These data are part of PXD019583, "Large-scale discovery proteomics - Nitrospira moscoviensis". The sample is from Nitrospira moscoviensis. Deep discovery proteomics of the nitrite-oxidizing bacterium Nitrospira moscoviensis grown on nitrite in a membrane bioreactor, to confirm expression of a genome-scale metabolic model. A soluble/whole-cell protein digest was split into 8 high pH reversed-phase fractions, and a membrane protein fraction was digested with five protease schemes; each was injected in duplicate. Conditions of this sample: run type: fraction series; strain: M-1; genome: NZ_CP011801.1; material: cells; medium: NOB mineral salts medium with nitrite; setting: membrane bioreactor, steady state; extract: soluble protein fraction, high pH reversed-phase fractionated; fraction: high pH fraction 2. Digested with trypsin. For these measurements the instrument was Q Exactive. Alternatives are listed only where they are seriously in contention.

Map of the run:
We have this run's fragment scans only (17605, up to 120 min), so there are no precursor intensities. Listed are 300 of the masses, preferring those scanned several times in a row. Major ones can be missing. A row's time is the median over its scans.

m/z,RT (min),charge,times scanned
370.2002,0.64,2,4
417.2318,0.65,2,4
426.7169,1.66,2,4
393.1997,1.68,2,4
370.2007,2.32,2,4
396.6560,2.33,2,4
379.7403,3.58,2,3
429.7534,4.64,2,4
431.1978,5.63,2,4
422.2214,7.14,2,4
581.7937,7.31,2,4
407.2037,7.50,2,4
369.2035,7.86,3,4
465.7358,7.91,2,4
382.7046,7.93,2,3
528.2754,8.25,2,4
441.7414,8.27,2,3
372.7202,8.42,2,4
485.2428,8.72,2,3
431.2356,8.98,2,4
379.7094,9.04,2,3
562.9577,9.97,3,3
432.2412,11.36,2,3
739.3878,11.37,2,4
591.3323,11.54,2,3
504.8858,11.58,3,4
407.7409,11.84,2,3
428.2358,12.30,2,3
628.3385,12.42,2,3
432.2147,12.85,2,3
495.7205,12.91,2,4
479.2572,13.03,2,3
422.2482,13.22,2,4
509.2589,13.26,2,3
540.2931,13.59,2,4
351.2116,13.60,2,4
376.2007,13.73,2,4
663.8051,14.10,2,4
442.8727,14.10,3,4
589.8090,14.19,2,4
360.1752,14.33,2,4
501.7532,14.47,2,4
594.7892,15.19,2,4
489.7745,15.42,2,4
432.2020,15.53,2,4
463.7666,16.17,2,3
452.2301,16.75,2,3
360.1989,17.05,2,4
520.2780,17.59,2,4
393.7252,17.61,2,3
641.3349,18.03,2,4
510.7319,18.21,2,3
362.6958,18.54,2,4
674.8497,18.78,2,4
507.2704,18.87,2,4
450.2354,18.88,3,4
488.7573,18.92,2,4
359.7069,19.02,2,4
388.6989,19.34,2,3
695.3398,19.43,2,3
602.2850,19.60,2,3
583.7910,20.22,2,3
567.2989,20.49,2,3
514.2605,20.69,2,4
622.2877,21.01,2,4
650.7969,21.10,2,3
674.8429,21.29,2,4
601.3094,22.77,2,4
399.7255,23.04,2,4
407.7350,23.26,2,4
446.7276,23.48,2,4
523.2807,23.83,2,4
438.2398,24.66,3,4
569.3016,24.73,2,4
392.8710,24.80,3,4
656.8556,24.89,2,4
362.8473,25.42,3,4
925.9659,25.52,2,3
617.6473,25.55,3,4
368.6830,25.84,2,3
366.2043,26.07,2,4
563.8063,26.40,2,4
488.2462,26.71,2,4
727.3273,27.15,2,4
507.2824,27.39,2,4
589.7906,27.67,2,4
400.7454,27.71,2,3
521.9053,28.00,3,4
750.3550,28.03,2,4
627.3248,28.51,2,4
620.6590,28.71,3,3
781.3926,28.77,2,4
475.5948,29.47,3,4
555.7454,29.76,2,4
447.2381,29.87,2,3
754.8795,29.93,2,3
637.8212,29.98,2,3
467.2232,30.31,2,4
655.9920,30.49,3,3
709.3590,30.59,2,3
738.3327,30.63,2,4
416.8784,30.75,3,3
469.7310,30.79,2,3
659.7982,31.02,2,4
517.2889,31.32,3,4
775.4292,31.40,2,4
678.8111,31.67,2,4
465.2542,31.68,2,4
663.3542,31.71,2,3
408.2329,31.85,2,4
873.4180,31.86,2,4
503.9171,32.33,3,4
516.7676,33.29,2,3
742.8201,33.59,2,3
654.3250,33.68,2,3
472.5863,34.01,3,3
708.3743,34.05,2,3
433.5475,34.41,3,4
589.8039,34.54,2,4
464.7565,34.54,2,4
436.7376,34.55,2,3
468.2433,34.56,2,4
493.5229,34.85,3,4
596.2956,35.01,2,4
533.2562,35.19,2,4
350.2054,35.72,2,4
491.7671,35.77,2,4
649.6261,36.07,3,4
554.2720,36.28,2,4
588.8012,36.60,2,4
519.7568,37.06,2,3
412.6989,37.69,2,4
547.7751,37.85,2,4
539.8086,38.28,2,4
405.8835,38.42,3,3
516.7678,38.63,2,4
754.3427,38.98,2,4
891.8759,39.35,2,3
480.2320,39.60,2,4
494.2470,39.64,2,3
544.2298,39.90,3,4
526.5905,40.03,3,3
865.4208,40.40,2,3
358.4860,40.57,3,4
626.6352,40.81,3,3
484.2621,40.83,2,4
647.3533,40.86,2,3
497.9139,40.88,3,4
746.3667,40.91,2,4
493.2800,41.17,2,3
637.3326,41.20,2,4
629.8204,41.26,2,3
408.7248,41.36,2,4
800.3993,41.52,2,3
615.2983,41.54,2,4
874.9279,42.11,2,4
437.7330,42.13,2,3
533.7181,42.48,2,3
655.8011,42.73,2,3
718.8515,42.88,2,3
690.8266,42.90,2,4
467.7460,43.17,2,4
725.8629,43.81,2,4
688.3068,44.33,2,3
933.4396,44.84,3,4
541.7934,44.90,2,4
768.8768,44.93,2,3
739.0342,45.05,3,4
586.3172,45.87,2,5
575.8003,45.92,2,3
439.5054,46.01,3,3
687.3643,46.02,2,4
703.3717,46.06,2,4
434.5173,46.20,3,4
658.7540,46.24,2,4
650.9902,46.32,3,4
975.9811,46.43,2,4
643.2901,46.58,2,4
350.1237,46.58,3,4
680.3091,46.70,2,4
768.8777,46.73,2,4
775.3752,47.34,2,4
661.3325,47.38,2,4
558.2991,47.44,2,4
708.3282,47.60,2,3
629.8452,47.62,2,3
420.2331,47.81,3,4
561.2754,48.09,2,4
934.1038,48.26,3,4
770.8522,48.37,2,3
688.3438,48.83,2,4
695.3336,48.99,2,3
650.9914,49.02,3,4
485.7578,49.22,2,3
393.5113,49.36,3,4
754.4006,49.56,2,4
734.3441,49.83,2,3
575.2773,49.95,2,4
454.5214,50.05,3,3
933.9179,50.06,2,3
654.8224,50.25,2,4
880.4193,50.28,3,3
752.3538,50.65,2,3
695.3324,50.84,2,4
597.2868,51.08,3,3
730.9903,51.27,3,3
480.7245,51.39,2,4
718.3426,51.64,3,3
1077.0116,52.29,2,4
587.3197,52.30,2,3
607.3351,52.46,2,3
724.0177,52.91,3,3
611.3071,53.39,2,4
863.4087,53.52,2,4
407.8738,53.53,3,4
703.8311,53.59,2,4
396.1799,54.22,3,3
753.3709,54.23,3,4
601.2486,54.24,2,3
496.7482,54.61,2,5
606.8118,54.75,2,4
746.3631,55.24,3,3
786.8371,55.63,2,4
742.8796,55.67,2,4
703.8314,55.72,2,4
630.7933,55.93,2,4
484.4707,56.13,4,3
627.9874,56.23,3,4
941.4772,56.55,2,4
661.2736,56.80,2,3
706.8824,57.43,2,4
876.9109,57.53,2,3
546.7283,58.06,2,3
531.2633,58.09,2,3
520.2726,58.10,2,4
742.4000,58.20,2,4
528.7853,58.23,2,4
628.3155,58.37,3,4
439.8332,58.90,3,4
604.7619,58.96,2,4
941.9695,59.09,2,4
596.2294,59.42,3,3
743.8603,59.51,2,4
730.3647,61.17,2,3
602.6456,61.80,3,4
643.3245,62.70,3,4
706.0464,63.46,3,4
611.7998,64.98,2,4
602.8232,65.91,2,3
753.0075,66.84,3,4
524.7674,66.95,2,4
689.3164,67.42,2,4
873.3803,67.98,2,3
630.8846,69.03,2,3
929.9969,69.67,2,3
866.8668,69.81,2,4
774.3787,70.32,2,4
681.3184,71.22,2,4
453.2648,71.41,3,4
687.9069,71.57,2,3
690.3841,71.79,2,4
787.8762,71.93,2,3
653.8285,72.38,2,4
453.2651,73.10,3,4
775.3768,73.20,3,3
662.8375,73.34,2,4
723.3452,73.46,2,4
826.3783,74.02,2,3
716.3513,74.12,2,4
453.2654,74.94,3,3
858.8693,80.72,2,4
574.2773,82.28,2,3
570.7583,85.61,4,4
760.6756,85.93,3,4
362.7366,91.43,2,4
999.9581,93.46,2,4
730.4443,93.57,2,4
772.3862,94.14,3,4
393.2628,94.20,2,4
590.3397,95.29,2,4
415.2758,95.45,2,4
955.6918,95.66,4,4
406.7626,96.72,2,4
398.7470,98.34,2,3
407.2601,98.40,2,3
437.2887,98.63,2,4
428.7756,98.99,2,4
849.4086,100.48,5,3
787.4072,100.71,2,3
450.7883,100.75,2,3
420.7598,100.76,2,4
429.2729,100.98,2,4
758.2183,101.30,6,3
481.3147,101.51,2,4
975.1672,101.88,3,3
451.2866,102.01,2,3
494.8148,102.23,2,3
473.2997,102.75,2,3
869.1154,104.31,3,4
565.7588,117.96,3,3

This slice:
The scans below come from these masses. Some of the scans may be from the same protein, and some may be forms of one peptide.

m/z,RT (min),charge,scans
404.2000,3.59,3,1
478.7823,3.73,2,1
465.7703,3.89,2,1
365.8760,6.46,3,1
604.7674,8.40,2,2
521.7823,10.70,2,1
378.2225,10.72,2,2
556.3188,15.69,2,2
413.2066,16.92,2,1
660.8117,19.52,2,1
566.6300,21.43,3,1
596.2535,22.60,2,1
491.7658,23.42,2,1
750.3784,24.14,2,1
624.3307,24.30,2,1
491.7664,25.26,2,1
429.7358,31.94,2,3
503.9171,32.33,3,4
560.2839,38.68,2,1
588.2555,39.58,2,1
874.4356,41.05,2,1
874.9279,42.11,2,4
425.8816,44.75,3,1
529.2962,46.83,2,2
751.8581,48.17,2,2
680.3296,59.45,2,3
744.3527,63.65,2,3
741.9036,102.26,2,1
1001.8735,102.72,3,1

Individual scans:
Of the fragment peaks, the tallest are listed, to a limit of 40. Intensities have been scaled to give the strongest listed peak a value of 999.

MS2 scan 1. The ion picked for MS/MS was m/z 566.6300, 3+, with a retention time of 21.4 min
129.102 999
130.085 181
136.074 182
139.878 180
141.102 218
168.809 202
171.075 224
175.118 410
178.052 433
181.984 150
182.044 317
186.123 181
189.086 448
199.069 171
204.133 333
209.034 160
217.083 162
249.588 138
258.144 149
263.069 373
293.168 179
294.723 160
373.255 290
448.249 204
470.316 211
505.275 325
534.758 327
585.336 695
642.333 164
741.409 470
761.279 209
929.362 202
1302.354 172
Best candidate: SEGETREPVKPDVVR
Reliability: 0.90
Assignments:
175.118 → y(1)
373.255 → y(3)
585.336 → y(5)
293.168 → y(5)^2
741.409 → y(13)^2
217.083 → b(2)
199.069 → b(2)-H2O
189.086 → a(2)

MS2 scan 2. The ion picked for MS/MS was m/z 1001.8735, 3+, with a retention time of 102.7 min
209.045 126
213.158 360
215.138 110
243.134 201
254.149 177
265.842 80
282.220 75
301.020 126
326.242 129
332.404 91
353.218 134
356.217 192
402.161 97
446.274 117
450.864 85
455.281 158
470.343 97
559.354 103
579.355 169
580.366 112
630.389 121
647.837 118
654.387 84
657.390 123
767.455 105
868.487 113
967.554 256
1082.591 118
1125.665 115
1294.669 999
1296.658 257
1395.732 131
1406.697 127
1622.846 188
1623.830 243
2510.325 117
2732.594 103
Best candidate: VLLELANLTNEGISLQPDDVTHALSALR isolated at M+1
Reliability: 0.90
Assignments:
446.274 → y(4)
559.354 → y(5)
630.389 → y(6)
767.455 → y(7)
868.487 → y(8)
967.554 → y(9)
1082.591 → y(10)
1294.669 → y(12)
647.837 → y(12)^2
1622.846 → y(15)
1395.732 → y(26)^2
213.158 → b(2)
326.242 → b(3)
455.281 → b(4)
215.138 → int LT
243.134 → int LE
356.217 → int LLE
402.161 → int TNEG

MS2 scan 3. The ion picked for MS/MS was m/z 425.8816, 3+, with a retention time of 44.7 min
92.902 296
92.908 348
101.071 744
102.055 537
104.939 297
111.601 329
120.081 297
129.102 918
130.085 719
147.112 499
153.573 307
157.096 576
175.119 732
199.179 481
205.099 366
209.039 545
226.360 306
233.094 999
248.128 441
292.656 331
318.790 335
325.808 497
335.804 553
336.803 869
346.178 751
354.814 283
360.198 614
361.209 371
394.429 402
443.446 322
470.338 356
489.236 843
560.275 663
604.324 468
Best candidate: TMLIEQAENAR
Reliability: 0.99
Assignments:
175.119 → y(1)
360.198 → y(3)
489.236 → y(4)
560.275 → y(5)
233.094 → b(2)
346.178 → b(3)
205.099 → a(2)
101.071 → immonium Q
102.055 → immonium E

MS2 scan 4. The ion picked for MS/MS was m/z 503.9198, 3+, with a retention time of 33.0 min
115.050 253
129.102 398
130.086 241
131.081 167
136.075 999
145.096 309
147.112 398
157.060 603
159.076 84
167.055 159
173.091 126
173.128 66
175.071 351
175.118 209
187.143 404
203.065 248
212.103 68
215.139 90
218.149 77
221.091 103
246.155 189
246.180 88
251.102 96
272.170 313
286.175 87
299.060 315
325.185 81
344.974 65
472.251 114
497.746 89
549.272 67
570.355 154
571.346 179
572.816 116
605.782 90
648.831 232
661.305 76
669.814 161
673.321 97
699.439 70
Best candidate: unassigned

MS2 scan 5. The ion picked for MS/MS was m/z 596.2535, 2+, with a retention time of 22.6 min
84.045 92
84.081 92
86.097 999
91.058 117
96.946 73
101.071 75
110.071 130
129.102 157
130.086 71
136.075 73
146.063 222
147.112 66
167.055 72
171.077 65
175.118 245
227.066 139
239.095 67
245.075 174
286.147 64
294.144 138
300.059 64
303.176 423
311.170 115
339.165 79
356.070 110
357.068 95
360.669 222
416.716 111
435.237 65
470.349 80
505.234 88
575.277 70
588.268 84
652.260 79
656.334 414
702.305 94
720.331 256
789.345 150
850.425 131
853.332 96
Best candidate: (pyro)-QNLSNM(ox)SDQR
Reliability: 0.99
Assignments:
175.118 → y(1)
303.176 → y(2)
505.234 → y(4)
339.165 → b(3)
286.147 → y(2)-NH3
588.268 → y(5)-CH4SO
789.345 → y(7)-CH4SO
84.045 → a(1)
311.170 → a(3)
86.097 → immonium L/I
101.071 → immonium Q

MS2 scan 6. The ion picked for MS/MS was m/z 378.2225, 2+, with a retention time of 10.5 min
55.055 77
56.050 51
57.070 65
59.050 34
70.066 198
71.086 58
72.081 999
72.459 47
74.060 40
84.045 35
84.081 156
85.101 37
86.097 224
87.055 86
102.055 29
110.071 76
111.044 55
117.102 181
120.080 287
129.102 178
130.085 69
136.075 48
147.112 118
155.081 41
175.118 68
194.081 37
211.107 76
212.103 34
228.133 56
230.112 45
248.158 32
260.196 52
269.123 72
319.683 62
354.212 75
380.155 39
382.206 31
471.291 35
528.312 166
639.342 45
Best candidate: VQGPNIK
Reliability: 0.99
Assignments:
147.112 → y(1)
260.196 → y(2)
471.291 → y(4)
528.312 → y(5)
228.133 → b(2)
382.206 → b(4)
129.102 → y(1)-H2O
130.085 → y(1)-NH3
639.342 → y(6)-NH3
211.107 → b(2)-NH3
354.212 → a(4)
155.081 → int GP
212.103 → int PN
269.123 → int GPN
70.066 → immonium P
72.081 → immonium V
84.045 → immonium Q-NH3
84.081 → immonium K-NH3
86.097 → immonium L/I
87.055 → immonium N

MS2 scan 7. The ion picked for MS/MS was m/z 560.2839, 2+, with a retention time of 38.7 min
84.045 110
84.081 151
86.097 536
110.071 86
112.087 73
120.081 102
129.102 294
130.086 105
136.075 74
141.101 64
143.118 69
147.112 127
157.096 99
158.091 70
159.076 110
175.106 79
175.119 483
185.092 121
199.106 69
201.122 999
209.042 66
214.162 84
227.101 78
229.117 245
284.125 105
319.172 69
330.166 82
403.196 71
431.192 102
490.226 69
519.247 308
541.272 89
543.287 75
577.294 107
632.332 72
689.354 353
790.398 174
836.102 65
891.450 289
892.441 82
Best candidate: DITTGISAADR
Reliability: 0.99
Assignments:
175.119 → y(1)
519.247 → y(5)
632.332 → y(6)
689.354 → y(7)
790.398 → y(8)
891.450 → y(9)
229.117 → b(2)
330.166 → b(3)
158.091 → y(1)-NH3
201.122 → a(2)
159.076 → int TG
86.097 → immonium L/I
112.087 → immonium R-NH3

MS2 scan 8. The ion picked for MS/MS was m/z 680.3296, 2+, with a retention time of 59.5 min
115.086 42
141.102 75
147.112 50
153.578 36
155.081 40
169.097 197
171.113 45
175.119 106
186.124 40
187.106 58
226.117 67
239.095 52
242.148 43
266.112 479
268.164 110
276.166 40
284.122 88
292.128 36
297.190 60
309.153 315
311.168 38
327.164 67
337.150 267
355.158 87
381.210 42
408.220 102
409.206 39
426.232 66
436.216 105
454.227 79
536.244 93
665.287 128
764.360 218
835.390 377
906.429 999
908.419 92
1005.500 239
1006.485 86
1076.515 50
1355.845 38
Best candidate: EGPAVAAVEEMTR
Reliability: 0.99
Assignments:
175.119 → y(1)
276.166 → y(2)
536.244 → y(4)
665.287 → y(5)
764.360 → y(6)
835.390 → y(7)
906.429 → y(8)
1005.500 → y(9)
284.122 → b(3)
355.158 → b(4)
454.227 → b(5)
266.112 → b(3)-H2O
337.150 → b(4)-H2O
436.216 → b(5)-H2O
327.164 → a(4)
426.232 → a(5)
141.102 → int PA-CO
155.081 → int GP
169.097 → int PA
171.113 → int AV
226.117 → int GPA
242.148 → int AVA
268.164 → int PAV

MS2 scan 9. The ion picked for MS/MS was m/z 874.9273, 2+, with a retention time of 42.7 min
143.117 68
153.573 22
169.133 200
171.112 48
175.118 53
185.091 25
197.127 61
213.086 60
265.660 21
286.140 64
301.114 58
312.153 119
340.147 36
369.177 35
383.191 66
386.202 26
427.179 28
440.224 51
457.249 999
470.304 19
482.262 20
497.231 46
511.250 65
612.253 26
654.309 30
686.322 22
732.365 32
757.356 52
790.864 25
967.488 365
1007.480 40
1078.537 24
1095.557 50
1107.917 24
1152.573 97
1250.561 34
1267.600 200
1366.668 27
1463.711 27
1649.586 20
Best candidate: AVDPVN(deam)GQPLANDPGQR
Reliability: 0.99
Assignments:
175.118 → y(1)
457.249 → y(4)
686.322 → y(6)
757.356 → y(7)
967.488 → y(9)
1095.557 → y(10)
1152.573 → y(11)
1267.600 → y(12)
1366.668 → y(13)
1463.711 → y(14)
732.365 → y(14)^2
171.112 → b(2)
286.140 → b(3)
383.191 → b(4)
482.262 → b(5)
654.309 → b(7)
440.224 → y(4)-NH3
1078.537 → y(10)-NH3
1250.561 → y(12)-NH3
143.117 → a(2)
169.133 → int PV-CO
185.091 → int DP-CO
197.127 → int PV
213.086 → int DP
301.114 → int N(deam)GQ
312.153 → int VDP
369.177 → int PVN(deam)G
427.179 → int DPVN(deam)
497.231 → int PVN(deam)GQ
511.250 → int PLAND

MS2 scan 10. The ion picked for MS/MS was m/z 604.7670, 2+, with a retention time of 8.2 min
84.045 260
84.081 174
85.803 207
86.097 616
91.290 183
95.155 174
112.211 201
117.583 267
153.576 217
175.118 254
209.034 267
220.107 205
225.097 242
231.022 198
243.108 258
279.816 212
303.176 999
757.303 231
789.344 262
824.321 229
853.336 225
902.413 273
Best candidate: QNLSNM(ox)SDQR
Reliability: 0.90
Assignments:
175.118 → y(1)
303.176 → y(2)
853.336 → y(7)
243.108 → b(2)
789.344 → y(7)-CH4SO
225.097 → b(2)-H2O
84.045 → immonium Q-NH3
86.097 → immonium L/I

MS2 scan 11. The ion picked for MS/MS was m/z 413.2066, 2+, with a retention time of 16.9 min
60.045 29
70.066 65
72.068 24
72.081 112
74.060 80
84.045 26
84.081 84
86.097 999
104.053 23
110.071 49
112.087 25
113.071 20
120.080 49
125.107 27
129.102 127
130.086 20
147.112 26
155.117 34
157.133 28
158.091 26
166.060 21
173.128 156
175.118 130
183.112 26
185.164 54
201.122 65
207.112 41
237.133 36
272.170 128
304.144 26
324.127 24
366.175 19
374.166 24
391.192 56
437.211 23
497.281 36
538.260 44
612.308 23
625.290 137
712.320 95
Best candidate: LSSFSER
Reliability: 0.99
Assignments:
175.118 → y(1)
391.192 → y(3)
538.260 → y(4)
625.290 → y(5)
712.320 → y(6)
201.122 → b(2)
158.091 → y(1)-NH3
374.166 → y(3)-NH3
304.144 → y(5)-H2O^2
183.112 → b(2)-H2O
173.128 → a(2)
60.045 → immonium S
84.045 → immonium E-H2O
86.097 → immonium L/I
112.087 → immonium R-NH3
120.080 → immonium F

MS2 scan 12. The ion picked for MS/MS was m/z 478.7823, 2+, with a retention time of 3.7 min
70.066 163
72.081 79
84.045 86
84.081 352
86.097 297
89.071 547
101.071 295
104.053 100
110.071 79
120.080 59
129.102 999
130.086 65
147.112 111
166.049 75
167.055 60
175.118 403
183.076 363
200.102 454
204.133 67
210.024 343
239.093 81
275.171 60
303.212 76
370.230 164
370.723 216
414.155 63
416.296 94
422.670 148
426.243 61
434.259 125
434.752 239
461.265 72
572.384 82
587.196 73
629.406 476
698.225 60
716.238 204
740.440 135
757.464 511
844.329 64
Best candidate: AQQGGVLKR
Reliability: 0.99
Assignments:
175.118 → y(1)
303.212 → y(2)
416.296 → y(3)
572.384 → y(5)
629.406 → y(6)
757.464 → y(7)
200.102 → b(2)
740.440 → y(7)-NH3
370.723 → y(7)-NH3^2
434.752 → y(8)-NH3^2
183.076 → b(2)-NH3
72.081 → immonium V
84.045 → immonium Q-NH3
84.081 → immonium K-NH3
86.097 → immonium L/I
101.071 → immonium Q

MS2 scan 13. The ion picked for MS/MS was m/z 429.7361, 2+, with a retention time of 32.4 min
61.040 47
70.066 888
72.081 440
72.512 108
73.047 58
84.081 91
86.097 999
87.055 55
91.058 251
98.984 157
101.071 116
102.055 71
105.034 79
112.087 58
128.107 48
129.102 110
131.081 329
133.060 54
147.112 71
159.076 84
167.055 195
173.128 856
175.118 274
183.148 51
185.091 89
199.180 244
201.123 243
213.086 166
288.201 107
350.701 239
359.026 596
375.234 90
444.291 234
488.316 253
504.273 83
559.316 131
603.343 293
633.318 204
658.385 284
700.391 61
Best candidate: SAPDLSLR
Reliability: 0.99
Assignments:
175.118 → y(1)
288.201 → y(2)
375.234 → y(3)
488.316 → y(4)
603.343 → y(5)
700.391 → y(6)
350.701 → y(6)^2
159.076 → b(2)
131.081 → a(2)
173.128 → int LS-CO
185.091 → int PD-CO
201.123 → int LS
213.086 → int PD
70.066 → immonium P
86.097 → immonium L/I
112.087 → immonium R-NH3

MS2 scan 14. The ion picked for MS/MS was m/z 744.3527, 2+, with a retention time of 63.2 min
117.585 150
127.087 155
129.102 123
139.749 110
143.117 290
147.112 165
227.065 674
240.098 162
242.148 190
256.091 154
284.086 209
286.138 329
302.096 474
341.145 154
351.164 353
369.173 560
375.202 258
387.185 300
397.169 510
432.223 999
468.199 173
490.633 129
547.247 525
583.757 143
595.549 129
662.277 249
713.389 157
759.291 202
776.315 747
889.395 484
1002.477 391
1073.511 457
Best candidate: EDGIALINN(deam)DGPMK
Reliability: 0.98
Assignments:
147.112 → y(1)
375.202 → y(3)
432.223 → y(4)
547.247 → y(5)
662.277 → y(6)
776.315 → y(7)
889.395 → y(8)
1002.477 → y(9)
1073.511 → y(10)
302.096 → b(3)
129.102 → y(1)-H2O
759.291 → y(7)-NH3
227.065 → b(2)-H2O
284.086 → b(3)-H2O
397.169 → b(4)-H2O
468.199 → b(5)-H2O
242.148 → int GIA
286.138 → int DGI

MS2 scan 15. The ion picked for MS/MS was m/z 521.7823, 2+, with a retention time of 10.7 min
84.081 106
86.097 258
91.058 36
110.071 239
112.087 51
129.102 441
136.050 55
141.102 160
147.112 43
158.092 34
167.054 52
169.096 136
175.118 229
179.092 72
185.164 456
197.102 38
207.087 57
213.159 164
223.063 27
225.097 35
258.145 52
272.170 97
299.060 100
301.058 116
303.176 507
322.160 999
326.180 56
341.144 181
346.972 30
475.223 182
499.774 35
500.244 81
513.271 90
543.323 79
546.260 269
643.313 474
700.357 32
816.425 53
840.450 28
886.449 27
Best candidate: RVEDVTPAR
Reliability: 0.90
Assignments:
175.118 → y(1)
543.323 → y(5)
886.449 → y(8)
500.244 → b(4)
700.357 → b(6)
158.092 → y(1)-NH3
326.180 → y(3)-NH3
513.271 → p-NH3^2
112.087 → immonium R-NH3

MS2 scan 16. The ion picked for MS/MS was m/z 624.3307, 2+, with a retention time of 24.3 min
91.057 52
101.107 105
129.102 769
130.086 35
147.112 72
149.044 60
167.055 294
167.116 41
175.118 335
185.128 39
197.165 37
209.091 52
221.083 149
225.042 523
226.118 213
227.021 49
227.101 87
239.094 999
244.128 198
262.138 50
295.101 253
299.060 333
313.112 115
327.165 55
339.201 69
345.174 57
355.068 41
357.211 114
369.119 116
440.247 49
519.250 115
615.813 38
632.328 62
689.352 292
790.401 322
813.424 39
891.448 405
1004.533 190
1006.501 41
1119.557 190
Compared with scan 7, the neutral mass is about 128.09 Da heavier. Recurring here: scan 7's y(1), y(5), y(6), y(7), y(8) and y(9). Shifted by that mass: that scan's b(2) to 357.211 (b(3) here).
Best candidate: KDITTGISAADR
Reliability: 0.99
Assignments:
175.118 → y(1)
519.250 → y(5)
632.328 → y(6)
689.352 → y(7)
790.401 → y(8)
891.448 → y(9)
1004.533 → y(10)
1119.557 → y(11)
244.128 → b(2)
357.211 → b(3)
226.118 → b(2)-H2O
227.101 → b(2)-NH3
339.201 → b(3)-H2O
440.247 → b(4)-H2O
101.107 → a(1)
615.813 → p-NH3^2

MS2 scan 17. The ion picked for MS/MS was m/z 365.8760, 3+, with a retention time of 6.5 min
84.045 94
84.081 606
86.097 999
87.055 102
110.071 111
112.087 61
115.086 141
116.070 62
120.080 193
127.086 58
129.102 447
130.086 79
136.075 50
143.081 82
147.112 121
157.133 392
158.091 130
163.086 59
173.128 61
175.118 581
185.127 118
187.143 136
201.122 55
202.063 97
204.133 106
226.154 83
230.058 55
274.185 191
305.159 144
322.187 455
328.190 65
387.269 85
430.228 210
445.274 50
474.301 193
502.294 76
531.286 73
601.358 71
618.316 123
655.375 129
Best candidate: ALAANPKPEGK
Reliability: 0.99
Assignments:
147.112 → y(1)
204.133 → y(2)
430.228 → y(4)
655.375 → y(6)
328.190 → y(6)^2
185.127 → b(2)
129.102 → y(1)-H2O
130.086 → y(1)-NH3
157.133 → a(2)
84.045 → immonium E-H2O
84.081 → immonium K-NH3
86.097 → immonium L/I
87.055 → immonium N

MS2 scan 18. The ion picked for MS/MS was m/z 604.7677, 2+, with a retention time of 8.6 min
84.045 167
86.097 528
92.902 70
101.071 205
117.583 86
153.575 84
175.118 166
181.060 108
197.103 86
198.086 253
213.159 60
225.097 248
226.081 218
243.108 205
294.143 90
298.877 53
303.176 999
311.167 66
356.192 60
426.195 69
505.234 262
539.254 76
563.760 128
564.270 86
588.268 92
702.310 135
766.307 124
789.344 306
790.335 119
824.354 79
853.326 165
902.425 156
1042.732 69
Same precursor as scan 10 and at about the same time. Recurring here: that scan's b(2), y(1) and y(2).
Best candidate: QNLSNM(ox)SDQR
Reliability: 0.99
Assignments:
175.118 → y(1)
303.176 → y(2)
505.234 → y(4)
766.307 → y(6)
243.108 → b(2)
356.192 → b(3)
588.268 → y(5)-CH4SO
702.310 → y(6)-CH4SO
789.344 → y(7)-CH4SO
902.425 → y(8)-CH4SO
225.097 → b(2)-H2O
226.081 → b(2)-NH3
426.195 → b(4)-NH3
539.254 → b(5)-H2O
101.071 → a(1)
84.045 → immonium Q-NH3
86.097 → immonium L/I

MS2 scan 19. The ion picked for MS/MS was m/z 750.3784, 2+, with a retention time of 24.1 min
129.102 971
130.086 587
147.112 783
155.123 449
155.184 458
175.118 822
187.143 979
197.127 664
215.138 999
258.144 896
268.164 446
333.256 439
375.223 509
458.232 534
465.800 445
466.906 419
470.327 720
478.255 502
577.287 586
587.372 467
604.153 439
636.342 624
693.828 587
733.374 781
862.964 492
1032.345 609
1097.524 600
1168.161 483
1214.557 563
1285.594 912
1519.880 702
Best candidate: unknown

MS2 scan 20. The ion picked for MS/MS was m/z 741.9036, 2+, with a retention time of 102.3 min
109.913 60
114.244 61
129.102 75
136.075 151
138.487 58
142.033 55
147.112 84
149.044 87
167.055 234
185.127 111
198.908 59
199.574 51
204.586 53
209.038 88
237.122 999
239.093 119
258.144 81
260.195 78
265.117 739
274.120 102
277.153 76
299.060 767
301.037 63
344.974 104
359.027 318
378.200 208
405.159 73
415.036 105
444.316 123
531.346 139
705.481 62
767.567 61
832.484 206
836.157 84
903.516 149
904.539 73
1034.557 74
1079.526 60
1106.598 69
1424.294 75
Best candidate: TYLAMAMAVSALIK
Reliability: 0.99
Assignments:
147.112 → y(1)
260.195 → y(2)
444.316 → y(4)
531.346 → y(5)
832.484 → y(8)
1034.557 → y(10)
265.117 → b(2)
378.200 → b(3)
129.102 → y(1)-H2O
237.122 → a(2)
185.127 → int LA
258.144 → int AVS
274.120 → int AMA
277.153 → int YL
405.159 → int AMAM
136.075 → immonium Y

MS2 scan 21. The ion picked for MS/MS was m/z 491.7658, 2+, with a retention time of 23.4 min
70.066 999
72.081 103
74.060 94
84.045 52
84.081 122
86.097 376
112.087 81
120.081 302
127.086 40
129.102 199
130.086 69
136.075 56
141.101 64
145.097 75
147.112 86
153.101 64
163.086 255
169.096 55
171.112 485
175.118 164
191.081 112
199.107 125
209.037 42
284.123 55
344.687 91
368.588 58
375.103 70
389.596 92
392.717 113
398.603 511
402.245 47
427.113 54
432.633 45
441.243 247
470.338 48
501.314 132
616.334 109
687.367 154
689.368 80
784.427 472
Best candidate: TPPADVINR
Reliability: 0.99
Assignments:
175.118 → y(1)
402.245 → y(3)
501.314 → y(4)
616.334 → y(5)
687.367 → y(6)
784.427 → y(7)
392.717 → y(7)^2
441.243 → y(8)^2
199.107 → b(2)
74.060 → a(1)
171.112 → a(2)
141.101 → int PA-CO
169.096 → int PA
284.123 → int PAD
70.066 → immonium P
72.081 → immonium V
86.097 → immonium L/I
112.087 → immonium R-NH3

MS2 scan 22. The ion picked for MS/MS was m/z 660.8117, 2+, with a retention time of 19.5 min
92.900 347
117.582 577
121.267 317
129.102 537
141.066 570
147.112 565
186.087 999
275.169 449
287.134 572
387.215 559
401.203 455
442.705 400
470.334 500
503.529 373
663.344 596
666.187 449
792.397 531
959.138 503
Best candidate: ANTGGQESGLMQK
Reliability: 0.99
Assignments:
147.112 → y(1)
275.169 → y(2)
663.344 → y(6)
792.397 → y(7)
186.087 → b(2)
287.134 → b(3)
129.102 → y(1)-H2O

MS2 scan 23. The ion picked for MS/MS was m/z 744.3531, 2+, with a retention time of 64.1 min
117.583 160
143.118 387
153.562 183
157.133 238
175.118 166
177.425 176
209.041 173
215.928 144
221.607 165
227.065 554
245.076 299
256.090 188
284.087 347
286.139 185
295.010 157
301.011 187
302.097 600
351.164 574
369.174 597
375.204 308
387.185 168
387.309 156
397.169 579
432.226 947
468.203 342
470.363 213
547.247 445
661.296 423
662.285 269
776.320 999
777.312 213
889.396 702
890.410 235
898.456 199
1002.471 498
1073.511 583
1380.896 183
The same precursor as scan 14. A modification may sit on another residue here, which would move the fragments between the two sites. Recurring here: that scan's b(3), y(3), y(4), y(5), y(7) and y(8).
Best candidate: EDGIALIN(deam)NDGPMK
Reliability: 0.60
Alternative assignments: EDGIALINN(deam)DGPMK (0.35)
The fragments leave the site open.
Assignments (first sequence):
375.204 → y(3)
432.226 → y(4)
547.247 → y(5)
661.296 → y(6)
776.320 → y(7)
889.396 → y(8)
245.076 → b(2)
302.097 → b(3)
227.065 → b(2)-H2O
284.087 → b(3)-H2O
397.169 → b(4)-H2O
468.203 → b(5)-H2O
286.139 → int DGI

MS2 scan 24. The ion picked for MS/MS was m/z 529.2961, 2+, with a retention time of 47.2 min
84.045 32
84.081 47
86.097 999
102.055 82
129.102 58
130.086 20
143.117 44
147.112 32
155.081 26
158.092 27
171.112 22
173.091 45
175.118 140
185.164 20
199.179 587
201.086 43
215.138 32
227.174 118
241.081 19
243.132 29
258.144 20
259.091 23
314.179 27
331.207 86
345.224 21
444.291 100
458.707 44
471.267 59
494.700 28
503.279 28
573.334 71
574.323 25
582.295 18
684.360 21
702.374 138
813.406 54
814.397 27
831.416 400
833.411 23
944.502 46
Best candidate: LIEEELGVR
Reliability: 0.99
Assignments:
175.118 → y(1)
331.207 → y(3)
444.291 → y(4)
573.334 → y(5)
702.374 → y(6)
831.416 → y(7)
944.502 → y(8)
227.174 → b(2)
158.092 → y(1)-NH3
314.179 → y(3)-NH3
684.360 → y(6)-H2O
813.406 → y(7)-H2O
814.397 → y(7)-NH3
199.179 → a(2)
143.117 → int LG-CO
171.112 → int LG
215.138 → int IE-CO
241.081 → int EE-H2O
243.132 → int IE
259.091 → int EE
84.045 → immonium E-H2O
86.097 → immonium L/I
102.055 → immonium E

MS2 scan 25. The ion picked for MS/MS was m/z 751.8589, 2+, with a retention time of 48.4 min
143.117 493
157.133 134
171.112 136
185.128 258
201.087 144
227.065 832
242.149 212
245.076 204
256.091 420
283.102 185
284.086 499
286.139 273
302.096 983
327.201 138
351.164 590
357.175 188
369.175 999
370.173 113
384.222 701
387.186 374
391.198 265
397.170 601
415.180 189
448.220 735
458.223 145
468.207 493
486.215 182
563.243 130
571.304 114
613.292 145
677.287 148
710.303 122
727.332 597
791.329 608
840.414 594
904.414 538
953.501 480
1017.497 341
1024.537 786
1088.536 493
Compared with scan 14, the neutral mass is about 15.01 Da heavier. Shared peaks include that scan's b(3). Shifted by that mass: that scan's y(6) to 677.287, y(7) to 791.329, y(8) to 904.414, y(9) to 1017.497, y(10) to 1088.536.
Best candidate: EDGIALINNDGPM(ox)K
Reliability: 0.99
Assignments:
391.198 → y(3)
448.220 → y(4)
563.243 → y(5)
677.287 → y(6)
791.329 → y(7)
904.414 → y(8)
1017.497 → y(9)
1088.536 → y(10)
245.076 → b(2)
302.096 → b(3)
415.180 → b(4)
486.215 → b(5)
327.201 → y(3)-CH4SO
384.222 → y(4)-CH4SO
613.292 → y(6)-CH4SO
727.332 → y(7)-CH4SO
840.414 → y(8)-CH4SO
953.501 → y(9)-CH4SO
1024.537 → y(10)-CH4SO
227.065 → b(2)-H2O
284.086 → b(3)-H2O
397.170 → b(4)-H2O
468.207 → b(5)-H2O
387.186 → a(4)
458.223 → a(5)
143.117 → int GI-CO
157.133 → int IA-CO
171.112 → int GI
185.128 → int IA
242.149 → int GIA
286.139 → int DGI
357.175 → int DGIA

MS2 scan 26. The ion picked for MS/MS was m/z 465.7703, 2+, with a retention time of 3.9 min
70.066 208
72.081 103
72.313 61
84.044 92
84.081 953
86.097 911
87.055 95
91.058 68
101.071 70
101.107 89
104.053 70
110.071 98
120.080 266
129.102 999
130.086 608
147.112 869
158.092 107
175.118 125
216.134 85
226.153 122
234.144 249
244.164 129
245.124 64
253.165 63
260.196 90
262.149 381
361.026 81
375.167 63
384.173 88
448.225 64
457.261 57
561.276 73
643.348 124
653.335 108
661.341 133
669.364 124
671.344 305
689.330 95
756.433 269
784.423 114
Best candidate: LREQGSLK
Reliability: 0.90
Assignments:
147.112 → y(1)
260.196 → y(2)
661.341 → y(6)
671.344 → b(6)
784.423 → b(7)
129.102 → y(1)-H2O
130.086 → y(1)-NH3
643.348 → y(6)-H2O
253.165 → b(2)-NH3
653.335 → b(6)-H2O
756.433 → a(7)
457.261 → p-NH3^2
84.044 → immonium E-H2O
84.081 → immonium K-NH3
86.097 → immonium L/I
101.071 → immonium Q
101.107 → immonium K

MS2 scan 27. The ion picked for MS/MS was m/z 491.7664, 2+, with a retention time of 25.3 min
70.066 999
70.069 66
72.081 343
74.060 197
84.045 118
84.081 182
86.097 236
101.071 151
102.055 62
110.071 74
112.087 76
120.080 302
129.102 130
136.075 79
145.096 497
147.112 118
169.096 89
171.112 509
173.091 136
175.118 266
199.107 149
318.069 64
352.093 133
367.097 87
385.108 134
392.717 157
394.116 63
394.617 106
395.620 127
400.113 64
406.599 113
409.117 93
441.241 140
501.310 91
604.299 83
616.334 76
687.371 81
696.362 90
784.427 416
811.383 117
The same precursor as scan 21, but 2 min later. Shared peaks include that scan's b(2), y(1), y(4), y(5), y(6), y(7), y(7)^2 and y(8)^2.
Best candidate: TPPADVINR
Reliability: 0.99
Assignments:
175.118 → y(1)
501.310 → y(4)
616.334 → y(5)
687.371 → y(6)
784.427 → y(7)
392.717 → y(7)^2
441.241 → y(8)^2
199.107 → b(2)
74.060 → a(1)
171.112 → a(2)
169.096 → int PA
70.066 → immonium P
72.081 → immonium V
86.097 → immonium L/I
112.087 → immonium R-NH3

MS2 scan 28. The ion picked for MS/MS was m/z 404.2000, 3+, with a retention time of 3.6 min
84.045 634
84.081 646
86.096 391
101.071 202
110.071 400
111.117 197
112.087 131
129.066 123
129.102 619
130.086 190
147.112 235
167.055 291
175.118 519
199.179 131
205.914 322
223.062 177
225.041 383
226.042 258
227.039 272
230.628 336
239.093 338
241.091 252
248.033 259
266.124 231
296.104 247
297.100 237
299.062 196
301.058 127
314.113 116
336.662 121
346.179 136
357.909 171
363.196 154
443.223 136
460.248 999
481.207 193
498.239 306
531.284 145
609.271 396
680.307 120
Best candidate: HQSAGQAAPTSR
Reliability: 0.99
Assignments:
175.118 → y(1)
363.196 → y(3)
460.248 → y(4)
230.628 → y(4)^2
531.284 → y(5)
266.124 → b(2)
481.207 → b(5)
609.271 → b(6)
680.307 → b(7)
443.223 → y(4)-NH3
84.045 → immonium Q-NH3
101.071 → immonium Q
110.071 → immonium H
112.087 → immonium R-NH3

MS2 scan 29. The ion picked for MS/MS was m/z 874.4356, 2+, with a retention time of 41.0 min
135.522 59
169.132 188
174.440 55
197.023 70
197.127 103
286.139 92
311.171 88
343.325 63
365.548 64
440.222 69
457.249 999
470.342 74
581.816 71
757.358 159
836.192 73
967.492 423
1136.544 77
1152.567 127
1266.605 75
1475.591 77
Compared with scan 9, this peptide measures about 0.98 Da lighter. Shared peaks include that scan's b(3), y(4), y(7), y(9) and y(11). Shifted by that mass: scan 9's y(12) to 1266.605.
Best candidate: AVDPVNGQPLANDPGQR
Reliability: 0.90
Assignments:
457.249 → y(4)
757.358 → y(7)
967.492 → y(9)
1152.567 → y(11)
1266.605 → y(12)
286.139 → b(3)
440.222 → y(4)-NH3
169.132 → int PV-CO
197.127 → int PV
311.171 → int PVN

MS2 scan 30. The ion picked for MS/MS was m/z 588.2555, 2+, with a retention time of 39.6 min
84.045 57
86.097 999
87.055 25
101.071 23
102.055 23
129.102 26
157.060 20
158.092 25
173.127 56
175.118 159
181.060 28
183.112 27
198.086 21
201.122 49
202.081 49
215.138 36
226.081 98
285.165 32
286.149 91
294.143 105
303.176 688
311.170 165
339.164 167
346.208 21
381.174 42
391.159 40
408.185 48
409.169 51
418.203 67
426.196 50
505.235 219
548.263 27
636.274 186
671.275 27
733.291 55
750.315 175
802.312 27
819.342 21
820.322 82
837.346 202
Compared with scan 5, this peptide measures about 16.00 Da lighter. The peaks in common include that scan's b(3), y(1), y(2) and y(4).
Best candidate: (pyro)-QNLSNMSDQR
Reliability: 0.99
Assignments:
175.118 → y(1)
303.176 → y(2)
418.203 → y(3)
505.235 → y(4)
636.274 → y(5)
750.315 → y(6)
837.346 → y(7)
226.081 → b(2)
339.164 → b(3)
426.196 → b(4)
671.275 → b(6)
158.092 → y(1)-NH3
285.165 → y(2)-H2O
286.149 → y(2)-NH3
733.291 → y(6)-NH3
819.342 → y(7)-H2O
820.322 → y(7)-NH3
408.185 → b(4)-H2O
409.169 → b(4)-NH3
84.045 → a(1)
198.086 → a(2)
311.170 → a(3)
173.127 → int LS-CO
183.112 → int LS-H2O
201.122 → int LS
202.081 → int SN
86.097 → immonium L/I
87.055 → immonium N
101.071 → immonium Q

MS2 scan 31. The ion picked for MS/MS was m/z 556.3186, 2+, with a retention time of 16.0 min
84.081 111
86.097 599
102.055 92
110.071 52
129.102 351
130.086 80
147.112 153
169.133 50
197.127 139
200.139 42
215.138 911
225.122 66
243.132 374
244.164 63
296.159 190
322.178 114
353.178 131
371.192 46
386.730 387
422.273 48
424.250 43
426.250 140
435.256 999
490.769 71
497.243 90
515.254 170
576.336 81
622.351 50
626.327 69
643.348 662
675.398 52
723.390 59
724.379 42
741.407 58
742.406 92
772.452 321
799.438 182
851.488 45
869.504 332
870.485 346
Best candidate: IEPPVKEATK
Reliability: 0.99
Assignments:
147.112 → y(1)
576.336 → y(5)
675.398 → y(6)
772.452 → y(7)
386.730 → y(7)^2
869.504 → y(8)
435.256 → y(8)^2
243.132 → b(2)
129.102 → y(1)-H2O
130.086 → y(1)-NH3
851.488 → y(8)-H2O
426.250 → y(8)-H2O^2
490.769 → y(9)-H2O^2
225.122 → b(2)-H2O
322.178 → b(3)-H2O
215.138 → a(2)
169.133 → int PV-CO
197.127 → int PV
422.273 → int PPVK
622.351 → int PPVKEA
84.081 → immonium K-NH3
86.097 → immonium L/I
102.055 → immonium E

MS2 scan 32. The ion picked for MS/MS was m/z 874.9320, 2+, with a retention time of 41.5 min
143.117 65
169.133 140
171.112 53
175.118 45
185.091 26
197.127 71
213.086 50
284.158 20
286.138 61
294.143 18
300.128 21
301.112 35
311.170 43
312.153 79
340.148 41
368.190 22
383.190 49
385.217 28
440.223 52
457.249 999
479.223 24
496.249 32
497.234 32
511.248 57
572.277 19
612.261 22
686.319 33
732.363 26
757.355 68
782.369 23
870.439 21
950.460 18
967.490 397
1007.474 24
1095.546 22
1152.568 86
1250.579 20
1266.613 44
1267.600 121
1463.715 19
Same precursor as scan 9. The peaks in common include that scan's y(6), y(7), y(9), y(10), y(11), y(12), y(14) and y(14)^2.
Best candidate: AVDPVN(deam)GQPLANDPGQR
Reliability: 0.90
Assignments:
175.118 → y(1)
457.249 → y(4)
572.277 → y(5)
686.319 → y(6)
757.355 → y(7)
870.439 → y(8)
967.490 → y(9)
1095.546 → y(10)
1152.568 → y(11)
1267.600 → y(12)
1463.715 → y(14)
732.363 → y(14)^2
171.112 → b(2)
286.138 → b(3)
383.190 → b(4)
782.369 → b(8)
440.223 → y(4)-NH3
950.460 → y(9)-NH3
1250.579 → y(12)-NH3
143.117 → a(2)
169.133 → int PV-CO
185.091 → int DP-CO
197.127 → int PV
213.086 → int DP
301.112 → int N(deam)GQ
312.153 → int VDP
497.234 → int PVN(deam)GQ
511.248 → int PLAND

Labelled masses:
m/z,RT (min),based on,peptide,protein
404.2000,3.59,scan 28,HQSAGQAAPTSR,ybeZ
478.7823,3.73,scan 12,AQQGGVLKR,ribBA
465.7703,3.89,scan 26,LREQGSLK,polA
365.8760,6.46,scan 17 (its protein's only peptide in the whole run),ALAANPKPEGK,Putative Plasmid stabilization system (A0A0K2GHE6) (rests on one peptide)
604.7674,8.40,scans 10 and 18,QNLSNM(ox)SDQR,Uncharacterized protein (A0A0K2GHH2)
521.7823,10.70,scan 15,RVEDVTPAR,polA
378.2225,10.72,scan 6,VQGPNIK,Uncharacterized protein (A0A0K2GHH2)
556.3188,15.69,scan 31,IEPPVKEATK,Uncharacterized protein (A0A0K2GHH2)
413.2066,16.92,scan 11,LSSFSER,"Putative Oxidoreductase, Gfo/Idh/MocA family (A0A0K2GG66)"
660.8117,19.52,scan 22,ANTGGQESGLMQK,porB
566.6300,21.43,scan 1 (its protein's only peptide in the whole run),SEGETREPVKPDVVR,Uncharacterized protein (A0A0K2GDB6) (rests on one peptide)
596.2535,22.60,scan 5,(pyro)-QNLSNM(ox)SDQR,Uncharacterized protein (A0A0K2GHH2)
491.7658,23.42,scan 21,TPPADVINR,Dihydrolipoamide acetyltransferase component of pyruvate dehydrogenase complex (A0A0K2G6E4)
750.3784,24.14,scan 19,unassigned,-
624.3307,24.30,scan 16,KDITTGISAADR,ribBA
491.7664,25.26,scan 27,TPPADVINR,Dihydrolipoamide acetyltransferase component of pyruvate dehydrogenase complex (A0A0K2G6E4)
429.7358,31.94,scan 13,SAPDLSLR,ybeZ
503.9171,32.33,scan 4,unassigned,-
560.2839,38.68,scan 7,DITTGISAADR,ribBA
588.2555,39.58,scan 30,(pyro)-QNLSNMSDQR,Uncharacterized protein (A0A0K2GHH2)
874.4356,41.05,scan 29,AVDPVNGQPLANDPGQR,Uncharacterized protein (A0A0K2GHH2)
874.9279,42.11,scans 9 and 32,AVDPVN(deam)GQPLANDPGQR,Uncharacterized protein (A0A0K2GHH2)
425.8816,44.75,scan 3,TMLIEQAENAR,polA
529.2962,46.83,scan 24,LIEEELGVR,ybeZ
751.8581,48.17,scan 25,EDGIALINNDGPM(ox)K,forC
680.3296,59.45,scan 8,EGPAVAAVEEMTR,"Putative Peptidase, family M48 (A0A0K2GJA6)"
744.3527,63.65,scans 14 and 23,EDGIALINN(deam)DGPMK,forC
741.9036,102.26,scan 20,TYLAMAMAVSALIK,ybeZ
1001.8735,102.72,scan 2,VLLELANLTNEGISLQPDDVTHALSALR isolated at M+1,ybeZ

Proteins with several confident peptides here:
- Scans 2, 13, 20, 24 and 28: 5 peptides of PhoH-like protein (ybeZ, A0A0K2GJL4). These scans cover residues 32-40, 63-98, 145-158 and 319-330 of its 359 residues.
- Scans 3, 15 and 26: 3 peptides of DNA polymerase I (polA, A0A0K2GIU7). These scans cover residues 212-220, 223-233 and 464-471 of its 878 residues.
- Scans 5, 6, 9, 10, 18, 29, 30, 31 and 32: 4 peptides of Uncharacterized protein (NITMOv2_3924, A0A0K2GHH2). These scans cover residues 39-55, 76-85 and 98-114 of its 120 residues.
- Scans 7, 12 and 16: 3 peptides of Riboflavin biosynthesis protein RibBA (ribBA, A0A0K2G9V5). These scans cover residues 95-106 and 134-142 of its 402 residues.